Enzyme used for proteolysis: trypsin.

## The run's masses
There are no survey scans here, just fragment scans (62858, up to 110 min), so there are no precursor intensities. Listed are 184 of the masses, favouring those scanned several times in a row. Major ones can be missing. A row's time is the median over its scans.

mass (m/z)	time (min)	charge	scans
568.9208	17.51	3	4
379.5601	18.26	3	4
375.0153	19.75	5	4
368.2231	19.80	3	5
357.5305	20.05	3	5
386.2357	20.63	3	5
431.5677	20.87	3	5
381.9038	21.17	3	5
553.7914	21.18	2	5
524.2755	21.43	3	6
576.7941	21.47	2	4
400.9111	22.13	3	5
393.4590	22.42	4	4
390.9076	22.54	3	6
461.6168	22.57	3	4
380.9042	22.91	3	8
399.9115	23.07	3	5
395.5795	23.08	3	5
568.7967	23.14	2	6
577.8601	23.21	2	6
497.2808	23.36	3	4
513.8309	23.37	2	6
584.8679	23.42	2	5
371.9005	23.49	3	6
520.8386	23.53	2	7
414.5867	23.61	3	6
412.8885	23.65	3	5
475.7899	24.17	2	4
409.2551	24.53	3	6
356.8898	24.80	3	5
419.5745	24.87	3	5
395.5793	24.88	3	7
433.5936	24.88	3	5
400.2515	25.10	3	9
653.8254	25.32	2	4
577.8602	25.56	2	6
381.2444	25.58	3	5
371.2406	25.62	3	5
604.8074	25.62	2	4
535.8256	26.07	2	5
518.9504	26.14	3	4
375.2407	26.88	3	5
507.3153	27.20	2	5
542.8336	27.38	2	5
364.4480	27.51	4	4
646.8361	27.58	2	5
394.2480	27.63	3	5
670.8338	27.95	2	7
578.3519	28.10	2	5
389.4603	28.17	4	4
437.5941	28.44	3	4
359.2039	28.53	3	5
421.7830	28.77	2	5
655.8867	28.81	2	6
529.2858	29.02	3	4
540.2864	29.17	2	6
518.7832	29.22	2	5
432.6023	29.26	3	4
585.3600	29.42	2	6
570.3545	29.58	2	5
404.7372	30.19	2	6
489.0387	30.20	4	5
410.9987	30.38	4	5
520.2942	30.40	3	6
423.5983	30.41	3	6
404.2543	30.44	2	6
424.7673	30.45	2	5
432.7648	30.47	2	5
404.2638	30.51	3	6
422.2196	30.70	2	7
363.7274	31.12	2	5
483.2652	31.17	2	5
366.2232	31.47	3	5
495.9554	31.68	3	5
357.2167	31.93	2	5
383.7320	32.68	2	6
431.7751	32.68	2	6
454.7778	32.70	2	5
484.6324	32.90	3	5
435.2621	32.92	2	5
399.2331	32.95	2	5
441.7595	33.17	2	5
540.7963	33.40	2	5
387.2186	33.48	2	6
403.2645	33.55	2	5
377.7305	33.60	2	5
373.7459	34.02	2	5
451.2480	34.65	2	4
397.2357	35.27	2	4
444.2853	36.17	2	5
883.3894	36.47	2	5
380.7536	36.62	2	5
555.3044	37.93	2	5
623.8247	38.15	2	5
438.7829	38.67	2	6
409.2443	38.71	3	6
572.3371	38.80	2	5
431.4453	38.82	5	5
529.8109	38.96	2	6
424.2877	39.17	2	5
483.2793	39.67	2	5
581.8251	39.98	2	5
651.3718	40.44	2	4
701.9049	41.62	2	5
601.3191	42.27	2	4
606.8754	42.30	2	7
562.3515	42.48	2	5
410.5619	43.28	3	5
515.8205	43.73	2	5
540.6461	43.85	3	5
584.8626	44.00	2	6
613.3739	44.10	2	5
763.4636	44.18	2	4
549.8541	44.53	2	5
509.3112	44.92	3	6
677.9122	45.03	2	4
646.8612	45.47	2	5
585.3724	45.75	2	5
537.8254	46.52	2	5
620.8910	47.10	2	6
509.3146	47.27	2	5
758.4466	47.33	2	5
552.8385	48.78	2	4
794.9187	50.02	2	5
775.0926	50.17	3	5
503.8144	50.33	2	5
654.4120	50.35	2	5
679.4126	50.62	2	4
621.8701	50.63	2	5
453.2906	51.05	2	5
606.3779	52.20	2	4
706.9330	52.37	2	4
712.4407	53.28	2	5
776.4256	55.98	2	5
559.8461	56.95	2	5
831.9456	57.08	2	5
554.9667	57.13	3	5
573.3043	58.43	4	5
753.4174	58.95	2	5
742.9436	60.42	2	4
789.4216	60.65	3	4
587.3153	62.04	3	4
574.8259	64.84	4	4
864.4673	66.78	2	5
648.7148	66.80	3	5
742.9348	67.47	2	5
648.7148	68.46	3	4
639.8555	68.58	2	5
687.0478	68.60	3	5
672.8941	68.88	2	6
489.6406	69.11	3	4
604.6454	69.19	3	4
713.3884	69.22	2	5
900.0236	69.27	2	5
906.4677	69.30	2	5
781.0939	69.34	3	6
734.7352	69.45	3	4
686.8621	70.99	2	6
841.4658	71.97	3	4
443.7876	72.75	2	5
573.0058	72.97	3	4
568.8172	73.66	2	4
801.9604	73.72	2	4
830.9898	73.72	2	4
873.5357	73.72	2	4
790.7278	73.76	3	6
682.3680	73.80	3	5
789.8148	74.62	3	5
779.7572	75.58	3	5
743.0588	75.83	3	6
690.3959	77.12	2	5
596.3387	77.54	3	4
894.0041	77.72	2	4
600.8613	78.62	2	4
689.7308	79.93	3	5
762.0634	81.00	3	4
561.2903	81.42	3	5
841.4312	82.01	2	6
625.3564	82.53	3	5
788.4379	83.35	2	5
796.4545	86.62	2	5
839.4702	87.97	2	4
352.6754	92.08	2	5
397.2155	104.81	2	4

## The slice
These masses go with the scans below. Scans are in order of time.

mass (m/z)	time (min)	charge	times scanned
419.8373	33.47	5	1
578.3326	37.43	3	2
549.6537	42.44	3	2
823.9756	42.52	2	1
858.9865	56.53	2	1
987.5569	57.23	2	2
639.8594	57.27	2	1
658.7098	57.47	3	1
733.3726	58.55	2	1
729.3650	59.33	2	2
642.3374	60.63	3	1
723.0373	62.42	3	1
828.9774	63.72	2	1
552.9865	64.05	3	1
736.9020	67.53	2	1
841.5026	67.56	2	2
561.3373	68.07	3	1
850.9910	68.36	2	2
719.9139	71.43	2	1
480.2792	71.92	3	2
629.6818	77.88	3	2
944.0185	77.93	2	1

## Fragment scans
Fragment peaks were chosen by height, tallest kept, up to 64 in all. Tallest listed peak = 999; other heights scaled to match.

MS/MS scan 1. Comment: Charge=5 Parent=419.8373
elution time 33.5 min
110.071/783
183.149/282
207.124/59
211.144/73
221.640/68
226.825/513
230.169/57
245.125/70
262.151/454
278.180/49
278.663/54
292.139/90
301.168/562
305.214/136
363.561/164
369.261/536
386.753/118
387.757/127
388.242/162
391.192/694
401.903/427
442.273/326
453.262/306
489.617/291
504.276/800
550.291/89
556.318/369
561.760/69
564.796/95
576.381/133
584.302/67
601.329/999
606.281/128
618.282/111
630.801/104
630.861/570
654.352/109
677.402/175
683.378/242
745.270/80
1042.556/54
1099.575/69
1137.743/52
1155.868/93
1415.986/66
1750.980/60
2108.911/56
Match: [+304.2071]-K[+304.2071]VHDDGPHPIESR
Reliability: 0.70
Could also be: [+304.2071]-K[+304.2071]VHDDGPHPLESR, 0.30
I/L variants: identical fragment masses.
Ion assignments, assuming the first: imm H = 110.071, int. PI-CO = 183.149, int. PI = 211.144, y2-NH3 = 245.125, y2 = 262.151, int. GPH = 292.139, y5++ = 301.168, tag ion = 305.214, b4+++ = 363.561, b1++ = 369.261, y3 = 391.192, b5+++ = 401.903, b7+++ = 453.262, y4 = 504.276, y10++ = 561.760, y5-NH3 = 584.302, y5 = 601.329, b6++ = 630.861

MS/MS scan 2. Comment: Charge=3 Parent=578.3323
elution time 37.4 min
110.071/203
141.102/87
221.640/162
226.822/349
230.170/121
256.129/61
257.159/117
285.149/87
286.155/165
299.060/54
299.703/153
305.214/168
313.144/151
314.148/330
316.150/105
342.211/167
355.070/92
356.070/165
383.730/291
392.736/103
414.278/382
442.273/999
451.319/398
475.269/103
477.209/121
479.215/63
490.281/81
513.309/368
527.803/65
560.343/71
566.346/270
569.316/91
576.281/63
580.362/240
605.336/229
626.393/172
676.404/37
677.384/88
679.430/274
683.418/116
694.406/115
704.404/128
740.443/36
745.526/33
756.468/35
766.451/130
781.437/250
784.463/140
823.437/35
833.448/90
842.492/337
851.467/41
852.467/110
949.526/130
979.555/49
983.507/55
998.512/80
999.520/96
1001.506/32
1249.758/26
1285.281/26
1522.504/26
Match: [+304.2071]-HAIGTPASQDK[+304.2071]
Reliability: 0.99
Ion assignments: imm H = 110.071, b1++ = 221.640, int. GTP = 256.129, b2++ = 257.159, tag ion = 305.214, b4++ = 342.211, b5-H2O++ = 383.730, b5++ = 392.736, a1 = 414.278, b1 = 442.273, y1 = 451.319, y6++ = 475.269, b2 = 513.309, y2 = 566.346, b3 = 626.393, y3-NH3 = 677.384, b4 = 683.418, y3 = 694.406, a5 = 756.468, b5-H2O = 766.451, y4 = 781.437, b5 = 784.463, y5 = 852.467, y6 = 949.526

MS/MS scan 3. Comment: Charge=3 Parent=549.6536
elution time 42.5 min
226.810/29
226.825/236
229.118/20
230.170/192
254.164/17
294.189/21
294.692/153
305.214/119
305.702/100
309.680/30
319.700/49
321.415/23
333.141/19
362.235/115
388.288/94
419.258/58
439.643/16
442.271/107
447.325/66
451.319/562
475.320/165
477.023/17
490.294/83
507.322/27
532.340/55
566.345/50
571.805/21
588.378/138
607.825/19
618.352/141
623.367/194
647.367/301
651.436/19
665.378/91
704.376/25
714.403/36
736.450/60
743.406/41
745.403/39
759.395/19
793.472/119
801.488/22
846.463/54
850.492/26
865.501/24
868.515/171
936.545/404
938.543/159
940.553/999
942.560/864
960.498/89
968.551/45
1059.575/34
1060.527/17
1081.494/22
Match: [+304.2071]-NAQLDNVHK[+304.2071]
Reliability: 0.99
Ion assignments: y2++ = 294.692, tag ion = 305.214, b1 = 419.258, y1 = 451.319, b2 = 490.294, y2 = 588.378, b3 = 618.352, b4-NH3 = 714.403, y4 = 801.488, b5 = 846.463, b6 = 960.498, b7 = 1059.575

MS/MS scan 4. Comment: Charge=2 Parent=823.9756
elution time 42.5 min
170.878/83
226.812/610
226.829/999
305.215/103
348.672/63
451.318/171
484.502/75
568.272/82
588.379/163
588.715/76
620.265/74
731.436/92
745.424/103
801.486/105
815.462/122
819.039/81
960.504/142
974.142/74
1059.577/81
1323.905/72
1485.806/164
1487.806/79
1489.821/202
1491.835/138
Same neutral mass as scan 3, at another charge and at about the same time. The peaks in common include scan 3's b6, b7, y1, y2 and y4.
Match: [+304.2071]-NAQLDNVHK[+304.2071]
Reliability: 0.99
Ion assignments: tag ion = 305.215, y1 = 451.318, y2 = 588.379, b4 = 731.436, y4 = 801.486, precursor-NH3++ = 815.462, b6 = 960.504, b7 = 1059.577

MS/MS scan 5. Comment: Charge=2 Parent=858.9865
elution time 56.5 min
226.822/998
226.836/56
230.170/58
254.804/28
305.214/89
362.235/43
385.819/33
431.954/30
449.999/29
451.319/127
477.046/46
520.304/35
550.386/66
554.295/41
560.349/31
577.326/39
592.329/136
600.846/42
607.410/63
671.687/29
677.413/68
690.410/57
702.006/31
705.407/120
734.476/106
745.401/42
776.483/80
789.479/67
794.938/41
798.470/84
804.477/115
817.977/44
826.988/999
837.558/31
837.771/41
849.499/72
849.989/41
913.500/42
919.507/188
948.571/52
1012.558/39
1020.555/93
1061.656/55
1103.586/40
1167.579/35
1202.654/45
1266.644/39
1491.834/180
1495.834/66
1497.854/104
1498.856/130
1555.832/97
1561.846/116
Match: [+304.2071]-GTEIVDTM[+15.9949]VK[+304.2071]
Reliability: 0.99
Ion assignments: tag ion = 305.214, b1 = 362.235, y1 = 451.319, y2 = 550.386, b3 = 592.329, a4 = 677.413, b4 = 705.407, y4-CH4SO = 734.476, a5 = 776.483, y4 = 798.470, b5 = 804.477, precursor-CH4SO++ = 826.988, y5-CH4SO = 849.499, precursor-H2O++ = 849.989, y5 = 913.500, b6 = 919.507, y6-CH4SO = 948.571, y6 = 1012.558, b7 = 1020.555, y7-CH4SO = 1061.656, b8-CH4SO = 1103.586, b8 = 1167.579, b9-CH4SO = 1202.654, b9 = 1266.644

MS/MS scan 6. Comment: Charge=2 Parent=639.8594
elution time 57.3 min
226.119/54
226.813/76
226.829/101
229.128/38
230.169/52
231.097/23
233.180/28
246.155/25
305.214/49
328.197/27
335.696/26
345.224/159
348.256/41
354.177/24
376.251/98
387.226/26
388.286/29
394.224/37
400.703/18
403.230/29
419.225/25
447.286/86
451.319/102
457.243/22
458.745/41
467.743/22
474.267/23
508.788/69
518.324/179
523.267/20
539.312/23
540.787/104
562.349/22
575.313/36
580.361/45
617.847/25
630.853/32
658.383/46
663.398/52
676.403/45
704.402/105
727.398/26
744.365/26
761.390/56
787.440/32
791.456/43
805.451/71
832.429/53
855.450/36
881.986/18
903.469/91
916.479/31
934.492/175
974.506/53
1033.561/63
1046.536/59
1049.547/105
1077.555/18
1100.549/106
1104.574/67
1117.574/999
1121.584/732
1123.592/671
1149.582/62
Match: [+304.2071]-AAAWTEVAR
Reliability: 0.99
Ion assignments: y2-NH3 = 229.128, y2 = 246.155, tag ion = 305.214, y3-NH3 = 328.197, y3 = 345.224, a1 = 348.256, b1 = 376.251, b2 = 447.286, y4-NH3 = 457.243, y4 = 474.267, b3 = 518.324, y5 = 575.313, precursor-H2O++ = 630.853, a4 = 676.403, b4 = 704.402, y6-NH3 = 744.365, y6 = 761.390, b5-H2O = 787.440, b5 = 805.451, y7 = 832.429, y8 = 903.469, b6-H2O = 916.479, b6 = 934.492, b7 = 1033.561

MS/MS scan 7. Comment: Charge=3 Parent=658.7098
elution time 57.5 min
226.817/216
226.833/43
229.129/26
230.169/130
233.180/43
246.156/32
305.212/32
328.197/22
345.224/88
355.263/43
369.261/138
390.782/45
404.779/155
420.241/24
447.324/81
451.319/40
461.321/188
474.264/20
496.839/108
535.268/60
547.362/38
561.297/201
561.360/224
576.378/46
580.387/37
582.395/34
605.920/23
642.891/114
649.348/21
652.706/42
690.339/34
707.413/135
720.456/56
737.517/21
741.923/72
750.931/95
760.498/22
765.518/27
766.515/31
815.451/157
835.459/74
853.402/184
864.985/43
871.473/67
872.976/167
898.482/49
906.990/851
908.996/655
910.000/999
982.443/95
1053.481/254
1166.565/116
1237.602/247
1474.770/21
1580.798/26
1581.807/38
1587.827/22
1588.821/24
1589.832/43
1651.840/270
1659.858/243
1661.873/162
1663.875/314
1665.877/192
Match: [+304.2071]-K[+304.2071]AIAEYESEVAR
Reliability: 0.99
Ion assignments: y2-NH3 = 229.129, y2 = 246.156, tag ion = 305.212, y3-NH3 = 328.197, y3 = 345.224, b1++ = 369.261, b2++ = 404.779, b3++ = 461.321, y4 = 474.264, b4++ = 496.839, y5 = 561.297, b5++ = 561.360, b6++ = 642.891, precursor-H2O+++ = 652.706, y6 = 690.339, b7++ = 707.413, b1 = 737.517, b8-H2O++ = 741.923, b8++ = 750.931, b9++ = 815.451, y7 = 853.402, b10++ = 864.985, y8 = 982.443, y9 = 1053.481, y10 = 1166.565, y11 = 1237.602

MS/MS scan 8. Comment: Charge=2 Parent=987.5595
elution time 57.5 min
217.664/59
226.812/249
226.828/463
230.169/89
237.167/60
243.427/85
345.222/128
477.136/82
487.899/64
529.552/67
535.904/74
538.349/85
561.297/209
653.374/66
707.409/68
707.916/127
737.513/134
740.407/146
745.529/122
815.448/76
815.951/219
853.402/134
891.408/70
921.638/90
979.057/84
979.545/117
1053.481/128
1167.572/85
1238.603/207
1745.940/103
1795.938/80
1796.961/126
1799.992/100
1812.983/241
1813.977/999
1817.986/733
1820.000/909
Same neutral mass as scan 7, in a different charge state and at about the same time. The peaks in common include scan 7's b1, b7++, b9++, y3, y5, y7 and y9.
Match: [+304.2071]-K[+304.2071]AIAEYESEVAR
Reliability: 0.99
Ion assignments: y3 = 345.222, y5 = 561.297, b7++ = 707.409, b1 = 737.513, b9++ = 815.448, y7 = 853.402, b3 = 921.638, y9 = 1053.481, b11 = 1799.992

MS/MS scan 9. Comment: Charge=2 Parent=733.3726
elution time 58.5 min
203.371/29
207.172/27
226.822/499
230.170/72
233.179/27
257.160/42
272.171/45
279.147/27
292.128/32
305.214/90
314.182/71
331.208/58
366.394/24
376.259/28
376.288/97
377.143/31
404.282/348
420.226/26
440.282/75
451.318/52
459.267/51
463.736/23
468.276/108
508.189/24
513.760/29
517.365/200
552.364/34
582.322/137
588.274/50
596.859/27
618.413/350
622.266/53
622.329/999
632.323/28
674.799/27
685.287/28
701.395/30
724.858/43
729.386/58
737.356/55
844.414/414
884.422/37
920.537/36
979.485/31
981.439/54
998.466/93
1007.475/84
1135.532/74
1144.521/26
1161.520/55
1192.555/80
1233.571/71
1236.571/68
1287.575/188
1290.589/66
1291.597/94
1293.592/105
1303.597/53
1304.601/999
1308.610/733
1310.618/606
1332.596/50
Match: [+304.2071]-YNFDYQGVR
Reliability: 0.99
Ion assignments: y2-NH3 = 257.160, tag ion = 305.214, y3-NH3 = 314.182, y3 = 331.208, int. NFD = 377.143, a1 = 440.282, y4 = 459.267, b1 = 468.276, b2 = 582.322, y5 = 622.329, a3 = 701.395, precursor-NH3++ = 724.858, b3 = 729.386, y6 = 737.356, b4 = 844.414, y7 = 884.422, a5 = 979.485, y8-NH3 = 981.439, y8 = 998.466, b5 = 1007.475, b6 = 1135.532, b7 = 1192.555

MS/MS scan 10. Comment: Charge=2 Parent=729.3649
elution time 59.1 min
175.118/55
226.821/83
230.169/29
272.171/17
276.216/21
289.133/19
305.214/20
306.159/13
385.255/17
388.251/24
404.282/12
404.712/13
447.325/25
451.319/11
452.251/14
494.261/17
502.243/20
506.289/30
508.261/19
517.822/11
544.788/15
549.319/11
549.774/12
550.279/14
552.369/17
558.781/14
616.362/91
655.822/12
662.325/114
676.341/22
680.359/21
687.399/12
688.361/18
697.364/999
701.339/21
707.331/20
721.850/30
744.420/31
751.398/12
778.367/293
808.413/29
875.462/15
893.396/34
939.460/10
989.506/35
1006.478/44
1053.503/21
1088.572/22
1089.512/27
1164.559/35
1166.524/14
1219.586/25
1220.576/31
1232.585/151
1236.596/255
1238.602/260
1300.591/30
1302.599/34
Match: [+304.2071]-M[+15.9949]LDAGMNVMR
Reliability: 0.99
Ion assignments: y1 = 175.118, y2-NH3 = 289.133, tag ion = 305.214, y2 = 306.159, b1 = 452.251, y4-NH3 = 502.243, b3-CH4SO = 616.362, b3 = 680.359, b4-CH4SO = 687.399, precursor-CH4SO++ = 697.364, y6 = 707.331, b5-CH4SO = 744.420, b4 = 751.398, y7 = 778.367, b5 = 808.413, b6-CH4SO = 875.462, y8 = 893.396, b6 = 939.460, b7-CH4SO = 989.506, y9 = 1006.478, b7 = 1053.503, b8-CH4SO = 1088.572

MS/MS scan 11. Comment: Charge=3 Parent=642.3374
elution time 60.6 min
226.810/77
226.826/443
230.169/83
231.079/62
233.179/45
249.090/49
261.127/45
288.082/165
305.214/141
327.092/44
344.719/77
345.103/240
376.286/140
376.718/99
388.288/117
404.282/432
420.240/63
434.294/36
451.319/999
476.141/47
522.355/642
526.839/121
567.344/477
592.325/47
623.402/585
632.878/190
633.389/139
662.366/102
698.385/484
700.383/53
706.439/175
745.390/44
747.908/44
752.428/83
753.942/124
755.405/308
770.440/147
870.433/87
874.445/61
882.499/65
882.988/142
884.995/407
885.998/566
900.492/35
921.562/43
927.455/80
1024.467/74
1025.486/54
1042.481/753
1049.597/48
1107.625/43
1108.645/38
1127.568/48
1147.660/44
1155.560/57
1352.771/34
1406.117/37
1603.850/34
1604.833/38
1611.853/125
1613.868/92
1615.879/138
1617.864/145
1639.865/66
Match: [+304.2071]-VYMGN[+0.9840]GDIM[+15.9949]TAK[+304.2071]
Reliability: 0.99
Ion assignments: int. M[+15.9949]T-H2O = 231.079, int. M[+15.9949]T = 249.090, int. IM[+15.9949] = 261.127, int. N[+0.9840]GD = 288.082, tag ion = 305.214, int. GN[+0.9840]GD = 345.103, a1 = 376.286, y4-H2O++ = 376.718, b1 = 404.282, y1-NH3 = 434.294, y1 = 451.319, y2 = 522.355, b2 = 567.344, y3 = 623.402, b3 = 698.385, y4-CH4SO = 706.439, y4-H2O = 752.428, b4 = 755.405, y4 = 770.440, b5 = 870.433, b6 = 927.455, b7-H2O = 1024.467, b7 = 1042.481, a8 = 1127.568, b8 = 1155.560

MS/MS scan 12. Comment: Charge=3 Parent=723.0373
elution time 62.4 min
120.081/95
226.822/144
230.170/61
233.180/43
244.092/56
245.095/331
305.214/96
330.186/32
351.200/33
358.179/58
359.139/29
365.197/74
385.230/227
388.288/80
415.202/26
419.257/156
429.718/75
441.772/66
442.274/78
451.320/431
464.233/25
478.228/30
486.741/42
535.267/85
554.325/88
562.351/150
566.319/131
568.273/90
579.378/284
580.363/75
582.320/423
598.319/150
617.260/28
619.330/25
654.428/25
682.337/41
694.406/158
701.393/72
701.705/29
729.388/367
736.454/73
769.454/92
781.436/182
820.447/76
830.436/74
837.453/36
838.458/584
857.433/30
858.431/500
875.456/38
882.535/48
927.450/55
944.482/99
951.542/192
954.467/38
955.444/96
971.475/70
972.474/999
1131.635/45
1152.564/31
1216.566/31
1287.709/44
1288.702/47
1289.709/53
Match: [+304.2071]-NYFENPM[+15.9949]IGSDQK[+304.2071]
Reliability: 0.99
Ion assignments: imm F = 120.081, int. EN = 244.092, int. PM[+15.9949] = 245.095, tag ion = 305.214, int. PM[+15.9949]I = 358.179, int. NPM[+15.9949] = 359.139, int. PM[+15.9949]IG = 415.202, b1 = 419.257, y1 = 451.320, a2 = 554.325, y2-NH3 = 562.351, y8-CH4SO++ = 566.319, y2 = 579.378, b2 = 582.320, y8++ = 598.319, int. PM[+15.9949]IGSD = 617.260, y3 = 694.406, a3 = 701.393, precursor-CH4SO+++ = 701.705, b3 = 729.388, y4 = 781.436, y5-H2O = 820.447, a4 = 830.436, y5 = 838.458, b4 = 858.431, a5 = 944.482, y6 = 951.542, b5-H2O = 954.467, b5-NH3 = 955.444, b5 = 972.474, y8-CH4SO = 1131.635, b7-CH4SO = 1152.564, b7 = 1216.566

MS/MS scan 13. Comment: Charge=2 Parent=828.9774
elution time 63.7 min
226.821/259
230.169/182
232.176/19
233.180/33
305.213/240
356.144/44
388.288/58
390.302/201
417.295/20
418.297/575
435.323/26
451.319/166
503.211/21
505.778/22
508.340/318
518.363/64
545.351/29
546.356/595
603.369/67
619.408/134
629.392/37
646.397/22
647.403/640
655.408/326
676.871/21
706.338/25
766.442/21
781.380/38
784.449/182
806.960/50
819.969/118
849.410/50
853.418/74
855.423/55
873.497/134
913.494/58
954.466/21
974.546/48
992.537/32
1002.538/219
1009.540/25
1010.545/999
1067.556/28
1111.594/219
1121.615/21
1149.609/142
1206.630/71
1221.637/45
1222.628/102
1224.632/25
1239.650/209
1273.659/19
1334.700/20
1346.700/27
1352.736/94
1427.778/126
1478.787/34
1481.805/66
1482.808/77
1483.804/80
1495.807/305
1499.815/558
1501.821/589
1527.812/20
Match: [+304.2071]-LQTPEEFGK[+304.2071]
Reliability: 0.99
Ion assignments: tag ion = 305.213, int. PEE = 356.144, a1 = 390.302, b1 = 418.297, y1 = 451.319, int. PEEF = 503.211, y6++ = 505.778, y2 = 508.340, a2 = 518.363, b2 = 546.356, a3 = 619.408, b3-H2O = 629.392, b3 = 647.403, y3 = 655.408, y4-H2O = 766.442, y4 = 784.449, precursor-H2O++ = 819.969, b5 = 873.497, y5 = 913.494, a6 = 974.546, y6-H2O = 992.537, b6 = 1002.538, y6 = 1010.545, y7 = 1111.594, a7 = 1121.615, b7 = 1149.609, b8 = 1206.630, y8-H2O = 1221.637, y8-NH3 = 1222.628, y8 = 1239.650

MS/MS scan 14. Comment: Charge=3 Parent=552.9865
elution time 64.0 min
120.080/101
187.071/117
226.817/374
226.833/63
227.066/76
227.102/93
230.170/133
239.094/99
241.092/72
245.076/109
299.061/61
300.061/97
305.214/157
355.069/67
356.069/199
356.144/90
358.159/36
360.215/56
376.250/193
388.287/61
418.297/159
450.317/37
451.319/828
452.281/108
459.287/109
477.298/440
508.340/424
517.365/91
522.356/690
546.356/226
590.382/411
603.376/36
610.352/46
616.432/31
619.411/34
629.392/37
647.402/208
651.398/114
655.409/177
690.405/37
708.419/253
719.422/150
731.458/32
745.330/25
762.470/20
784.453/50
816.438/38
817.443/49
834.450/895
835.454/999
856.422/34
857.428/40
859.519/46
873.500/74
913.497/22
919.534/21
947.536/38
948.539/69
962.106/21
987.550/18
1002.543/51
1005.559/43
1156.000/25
Same neutral mass as scan 13, in a different charge state and at about the same time. Recurring here: that scan's b3, b5, b6, y1, y2, y3, y4 and y5.
Match: [+304.2071]-LQTPEEFGK[+304.2071]
Reliability: 0.99
Ion assignments: imm F = 120.080, tag ion = 305.214, int. PEE = 356.144, b1 = 418.297, y1 = 451.319, y2 = 508.340, b2 = 546.356, a3 = 619.411, b3-H2O = 629.392, b3 = 647.402, y3 = 655.409, y4 = 784.453, b5 = 873.500, y5 = 913.497, b6 = 1002.543
Probable second peptide in the scan: [+304.2071]-ATLEDLGQAK[+304.2071], charge 3, m/z 551.99; its peaks: b2 = 477.298, y2 = 522.356, b3 = 590.382, b4 = 719.422, b5 = 834.450, b6 = 947.536

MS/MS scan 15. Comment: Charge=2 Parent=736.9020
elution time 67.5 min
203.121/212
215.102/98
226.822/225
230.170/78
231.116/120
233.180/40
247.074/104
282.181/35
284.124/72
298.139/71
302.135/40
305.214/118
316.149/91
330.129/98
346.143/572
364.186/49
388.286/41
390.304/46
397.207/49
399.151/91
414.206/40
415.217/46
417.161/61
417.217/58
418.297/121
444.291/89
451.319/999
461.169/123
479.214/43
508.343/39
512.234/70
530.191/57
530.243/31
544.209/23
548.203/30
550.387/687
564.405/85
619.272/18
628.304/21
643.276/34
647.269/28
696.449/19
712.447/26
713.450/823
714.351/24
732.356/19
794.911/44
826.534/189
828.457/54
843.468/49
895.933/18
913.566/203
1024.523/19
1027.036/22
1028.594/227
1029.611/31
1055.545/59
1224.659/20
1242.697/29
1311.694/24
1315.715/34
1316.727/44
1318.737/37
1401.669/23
Match: VMDVDSLYVK[+304.2071]
Reliability: 0.99
Ion assignments: a2 = 203.121, int. DV = 215.102, b2 = 231.116, int. MD = 247.074, int. VDS-H2O = 284.124, int. DSL-H2O = 298.139, int. VDS = 302.135, tag ion = 305.214, int. DSL = 316.149, int. DVD = 330.129, b3 = 346.143, int. SLY = 364.186, int. VDSL = 415.217, int. DVDS = 417.161, y1 = 451.319, int. MDVD = 461.169, int. DSLY = 479.214, y2 = 550.387, a6 = 619.272, b6 = 647.269, y3 = 713.450, y4 = 826.534, y5 = 913.566, y6 = 1028.594, y8 = 1242.697

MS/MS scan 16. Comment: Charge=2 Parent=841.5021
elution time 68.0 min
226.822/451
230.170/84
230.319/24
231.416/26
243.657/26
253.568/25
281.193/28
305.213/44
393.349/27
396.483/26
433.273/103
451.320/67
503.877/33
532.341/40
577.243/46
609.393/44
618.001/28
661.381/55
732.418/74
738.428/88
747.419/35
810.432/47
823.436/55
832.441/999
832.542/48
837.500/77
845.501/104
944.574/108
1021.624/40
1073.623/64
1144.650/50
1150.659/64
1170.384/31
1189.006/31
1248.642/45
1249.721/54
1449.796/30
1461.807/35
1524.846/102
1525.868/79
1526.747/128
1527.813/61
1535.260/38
Match: [+304.2071]-QVEALVEASK[+304.2071]
Reliability: 0.99
Ion assignments: tag ion = 305.213, b1 = 433.273, y1 = 451.320, b2 = 532.341, y3 = 609.393, b3 = 661.381, b4 = 732.418, y4 = 738.428, y5 = 837.500, b5 = 845.501, b6 = 944.574, y7 = 1021.624, b7 = 1073.623, b8 = 1144.650, y8 = 1150.659, y9 = 1249.721

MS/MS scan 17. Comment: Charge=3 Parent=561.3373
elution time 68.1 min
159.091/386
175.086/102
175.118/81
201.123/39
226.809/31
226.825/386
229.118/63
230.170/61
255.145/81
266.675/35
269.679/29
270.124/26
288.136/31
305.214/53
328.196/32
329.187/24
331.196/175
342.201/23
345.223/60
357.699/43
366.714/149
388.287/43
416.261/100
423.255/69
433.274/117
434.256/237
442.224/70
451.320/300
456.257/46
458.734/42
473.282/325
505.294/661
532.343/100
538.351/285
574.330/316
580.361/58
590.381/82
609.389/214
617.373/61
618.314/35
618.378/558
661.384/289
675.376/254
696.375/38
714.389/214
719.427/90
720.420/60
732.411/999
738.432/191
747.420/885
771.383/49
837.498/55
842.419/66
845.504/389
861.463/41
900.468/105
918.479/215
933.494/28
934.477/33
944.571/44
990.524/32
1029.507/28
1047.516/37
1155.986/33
Same neutral mass as scan 16, in a different charge state and at about the same time. Shared peaks include that scan's b2, b3, b5, b6, y1, y3, y4 and y5.
Match: [+304.2071]-QVEALVEASK[+304.2071]
Reliability: 0.99
Ion assignments: y2++ = 269.679, tag ion = 305.214, int. LVE = 342.201, b1 = 433.274, y1 = 451.320, b2 = 532.343, y2 = 538.351, y3 = 609.389, b3 = 661.384, y4-H2O = 720.420, y4 = 738.432, y5 = 837.498, b5 = 845.504, b6 = 944.571

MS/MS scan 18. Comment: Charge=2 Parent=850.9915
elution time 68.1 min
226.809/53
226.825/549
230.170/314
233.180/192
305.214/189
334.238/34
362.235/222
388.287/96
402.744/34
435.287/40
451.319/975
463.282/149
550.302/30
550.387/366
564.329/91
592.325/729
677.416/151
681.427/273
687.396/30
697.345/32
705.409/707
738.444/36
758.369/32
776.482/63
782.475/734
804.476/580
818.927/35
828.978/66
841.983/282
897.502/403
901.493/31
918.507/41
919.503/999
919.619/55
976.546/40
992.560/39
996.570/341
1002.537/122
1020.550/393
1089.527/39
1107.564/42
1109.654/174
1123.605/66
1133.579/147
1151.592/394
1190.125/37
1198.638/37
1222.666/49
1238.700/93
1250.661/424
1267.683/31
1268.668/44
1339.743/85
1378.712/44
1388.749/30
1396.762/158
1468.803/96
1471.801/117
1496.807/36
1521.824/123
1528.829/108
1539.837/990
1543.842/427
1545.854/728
Against scan 5, the neutral mass is about 15.99 Da lighter. The peaks in common include that scan's b1, b3, b4, b5, b6, b7, y1 and y2. Shifted by that mass: that scan's b8 to 1151.592, b9 to 1250.661, y4 to 782.475, y5 to 897.502, y6 to 996.570.
Match: [+304.2071]-GTEIVDTMVK[+304.2071]
Reliability: 0.99
Ion assignments: tag ion = 305.214, a1 = 334.238, b1 = 362.235, a2 = 435.287, y1 = 451.319, b2 = 463.282, y2 = 550.387, a3 = 564.329, b3 = 592.325, a4 = 677.416, y3 = 681.427, b4-H2O = 687.396, b4 = 705.409, a5 = 776.482, y4 = 782.475, b5 = 804.476, precursor-H2O++ = 841.983, y5 = 897.502, b6-H2O = 901.493, b6 = 919.503, a7 = 992.560, y6 = 996.570, b7-H2O = 1002.537, b7 = 1020.550, y7 = 1109.654, b8-H2O = 1133.579, b8 = 1151.592, a9 = 1222.666, y8 = 1238.700, b9 = 1250.661, y9 = 1339.743

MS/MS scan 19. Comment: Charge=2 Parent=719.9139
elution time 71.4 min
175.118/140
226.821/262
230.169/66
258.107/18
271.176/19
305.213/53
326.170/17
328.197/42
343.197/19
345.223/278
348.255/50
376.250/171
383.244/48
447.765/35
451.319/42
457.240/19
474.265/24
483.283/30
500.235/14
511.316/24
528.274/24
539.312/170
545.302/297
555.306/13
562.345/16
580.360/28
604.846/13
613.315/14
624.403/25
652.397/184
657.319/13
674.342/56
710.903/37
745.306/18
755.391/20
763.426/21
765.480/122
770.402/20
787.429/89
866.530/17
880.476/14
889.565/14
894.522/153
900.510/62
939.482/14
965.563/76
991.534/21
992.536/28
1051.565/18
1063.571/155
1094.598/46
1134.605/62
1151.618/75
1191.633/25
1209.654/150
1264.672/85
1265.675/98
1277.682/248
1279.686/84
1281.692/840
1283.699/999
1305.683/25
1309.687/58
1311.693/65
Match: [+304.2071]-AYILEAEGIR
Reliability: 0.99
Ion assignments: y1 = 175.118, int. AEG = 258.107, y2-NH3 = 271.176, tag ion = 305.213, y3-NH3 = 328.197, y3 = 345.223, a1 = 348.255, b1 = 376.250, y4-NH3 = 457.240, y4 = 474.265, a2 = 511.316, y5-NH3 = 528.274, b2 = 539.312, y5 = 545.302, a3 = 624.403, b3 = 652.397, y6-NH3 = 657.319, y6 = 674.342, precursor-H2O++ = 710.903, b4 = 765.480, y7-NH3 = 770.402, y7 = 787.429, a5 = 866.530, b5 = 894.522, y8 = 900.510, b6 = 965.563, y9 = 1063.571, b7 = 1094.598, b8 = 1151.618

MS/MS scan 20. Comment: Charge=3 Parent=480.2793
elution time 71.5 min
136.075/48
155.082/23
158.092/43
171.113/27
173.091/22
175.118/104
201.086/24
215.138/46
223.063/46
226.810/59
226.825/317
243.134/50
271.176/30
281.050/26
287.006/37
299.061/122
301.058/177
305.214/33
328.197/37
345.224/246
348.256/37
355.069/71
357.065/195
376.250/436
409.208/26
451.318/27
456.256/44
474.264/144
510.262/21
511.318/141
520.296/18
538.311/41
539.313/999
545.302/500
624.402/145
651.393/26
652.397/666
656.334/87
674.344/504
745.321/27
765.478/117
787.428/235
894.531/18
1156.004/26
Same neutral mass as scan 19, at another charge and at about the same time. The peaks in common include scan 19's b4, b5, y1, y3, y4, y5, y6 and y7.
Match: [+304.2071]-AYILEAEGIR
Reliability: 0.99
Ion assignments: imm Y = 136.075, y1-NH3 = 158.092, int. GI = 171.113, int. EA-CO = 173.091, y1 = 175.118, int. EA = 201.086, int. LE-CO = 215.138, int. LE = 243.134, y2-NH3 = 271.176, tag ion = 305.214, y3-NH3 = 328.197, y3 = 345.224, a1 = 348.256, b1 = 376.250, y4-H2O = 456.256, y4 = 474.264, a2 = 511.318, b2 = 539.313, y5 = 545.302, a3 = 624.402, b3 = 652.397, y6-H2O = 656.334, y6 = 674.344, b4 = 765.478, y7 = 787.428, b5 = 894.531

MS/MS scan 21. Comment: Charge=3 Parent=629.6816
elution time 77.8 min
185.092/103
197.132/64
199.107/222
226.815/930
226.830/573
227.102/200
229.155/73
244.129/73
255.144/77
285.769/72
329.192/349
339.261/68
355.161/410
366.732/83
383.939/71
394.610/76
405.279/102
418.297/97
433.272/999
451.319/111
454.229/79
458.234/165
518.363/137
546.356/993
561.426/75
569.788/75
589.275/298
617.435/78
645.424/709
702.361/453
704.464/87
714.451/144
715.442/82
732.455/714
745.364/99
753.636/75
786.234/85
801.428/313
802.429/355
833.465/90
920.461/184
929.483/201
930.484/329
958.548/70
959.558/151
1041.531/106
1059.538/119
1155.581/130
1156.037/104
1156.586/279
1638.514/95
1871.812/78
Match: [+304.2071]-QIVSPEQVLMEGPR
Reliability: 0.99
Ion assignments: int. SP = 185.092, int. PE-CO = 199.107, int. PE = 227.102, y2-NH3 = 255.144, y3 = 329.192, int. PEQ = 355.161, a1 = 405.279, b1 = 433.272, int. PEQV = 454.229, y4 = 458.234, a2 = 518.363, b2 = 546.356, y5 = 589.275, a3 = 617.435, b3 = 645.424, y6 = 702.361, a4 = 704.464, b4-H2O = 714.451, b4 = 732.455, y7 = 801.428, y8 = 929.483, b6 = 958.548, y10 = 1155.581

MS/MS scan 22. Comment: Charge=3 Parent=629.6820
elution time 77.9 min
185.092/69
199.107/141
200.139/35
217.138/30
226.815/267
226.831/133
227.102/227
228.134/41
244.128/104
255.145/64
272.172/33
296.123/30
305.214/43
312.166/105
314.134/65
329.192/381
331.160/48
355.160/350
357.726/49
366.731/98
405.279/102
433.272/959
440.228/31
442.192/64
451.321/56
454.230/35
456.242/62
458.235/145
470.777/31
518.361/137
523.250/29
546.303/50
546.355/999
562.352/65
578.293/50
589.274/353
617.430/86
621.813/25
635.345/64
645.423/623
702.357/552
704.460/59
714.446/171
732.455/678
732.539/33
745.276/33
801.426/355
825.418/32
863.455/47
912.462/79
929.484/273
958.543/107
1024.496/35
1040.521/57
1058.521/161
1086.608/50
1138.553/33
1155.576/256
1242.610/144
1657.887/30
Same precursor as scan 21 and at about the same time. Shared peaks include that scan's b6, y3, y4, y5, y6, y7, y8 and y10.
Match: [+304.2071]-QIVSPEQVLMEGPR
Reliability: 0.99
Ion assignments: int. SP = 185.092, int. PE-CO = 199.107, int. QV-CO = 200.139, int. PE = 227.102, int. QV = 228.134, y2-NH3 = 255.145, y2 = 272.172, int. SPE-H2O = 296.123, tag ion = 305.214, y3-NH3 = 312.166, int. SPE = 314.134, y3 = 329.192, int. PEQ = 355.160, a1 = 405.279, b1 = 433.272, y4-H2O = 440.228, int. SPEQ = 442.192, int. PEQV = 454.230, y8-H2O++ = 456.242, y4 = 458.235, a2 = 518.361, b2 = 546.355, y10++ = 578.293, y5 = 589.274, a3 = 617.430, y11++ = 621.813, b3 = 645.423, y6 = 702.357, a4 = 704.460, b4-H2O = 714.446, b4 = 732.455, y7 = 801.426, y8-NH3 = 912.462, y8 = 929.484, b6 = 958.543, y9-H2O = 1040.521, y9 = 1058.521, b7 = 1086.608, y10-NH3 = 1138.553, y10 = 1155.576, y11 = 1242.610

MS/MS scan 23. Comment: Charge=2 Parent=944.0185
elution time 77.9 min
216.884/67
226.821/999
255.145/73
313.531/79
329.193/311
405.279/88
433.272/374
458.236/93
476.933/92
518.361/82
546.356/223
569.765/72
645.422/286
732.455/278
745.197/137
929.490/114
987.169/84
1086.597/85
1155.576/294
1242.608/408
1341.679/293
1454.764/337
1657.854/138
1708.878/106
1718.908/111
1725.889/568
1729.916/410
Same neutral mass as scan 21, in a different charge state and at about the same time. The peaks in common include that scan's b1, b2, b3, b4, y3, y4, y8 and y10.
Match: [+304.2071]-QIVSPEQVLMEGPR
Reliability: 0.99
Ion assignments: y2-NH3 = 255.145, y3 = 329.193, a1 = 405.279, b1 = 433.272, y4 = 458.236, a2 = 518.361, b2 = 546.356, b3 = 645.422, b4 = 732.455, y8 = 929.490, b7 = 1086.597, y10 = 1155.576, y11 = 1242.608, y12 = 1341.679, y13 = 1454.764

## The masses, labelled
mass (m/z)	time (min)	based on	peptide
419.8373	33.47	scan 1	[+304.2071]-K[+304.2071]VHDDGPHPIESR (I or L uncertain)
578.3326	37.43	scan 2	[+304.2071]-HAIGTPASQDK[+304.2071]
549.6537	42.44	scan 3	[+304.2071]-NAQLDNVHK[+304.2071]
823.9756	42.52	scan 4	[+304.2071]-NAQLDNVHK[+304.2071]
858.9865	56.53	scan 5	[+304.2071]-GTEIVDTM[+15.9949]VK[+304.2071]
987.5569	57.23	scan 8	[+304.2071]-K[+304.2071]AIAEYESEVAR
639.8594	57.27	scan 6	[+304.2071]-AAAWTEVAR
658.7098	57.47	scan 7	[+304.2071]-K[+304.2071]AIAEYESEVAR
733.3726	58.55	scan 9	[+304.2071]-YNFDYQGVR
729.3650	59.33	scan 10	[+304.2071]-M[+15.9949]LDAGMNVMR
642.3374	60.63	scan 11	[+304.2071]-VYMGN[+0.9840]GDIM[+15.9949]TAK[+304.2071]
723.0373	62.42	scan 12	[+304.2071]-NYFENPM[+15.9949]IGSDQK[+304.2071]
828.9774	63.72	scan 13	[+304.2071]-LQTPEEFGK[+304.2071]
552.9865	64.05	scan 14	[+304.2071]-LQTPEEFGK[+304.2071]
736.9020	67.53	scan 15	VMDVDSLYVK[+304.2071]
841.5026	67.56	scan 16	[+304.2071]-QVEALVEASK[+304.2071]
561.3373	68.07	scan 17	[+304.2071]-QVEALVEASK[+304.2071]
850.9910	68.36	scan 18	[+304.2071]-GTEIVDTMVK[+304.2071]
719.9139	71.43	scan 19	[+304.2071]-AYILEAEGIR
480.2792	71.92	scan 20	[+304.2071]-AYILEAEGIR
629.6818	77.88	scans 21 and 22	[+304.2071]-QIVSPEQVLMEGPR
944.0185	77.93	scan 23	[+304.2071]-QIVSPEQVLMEGPR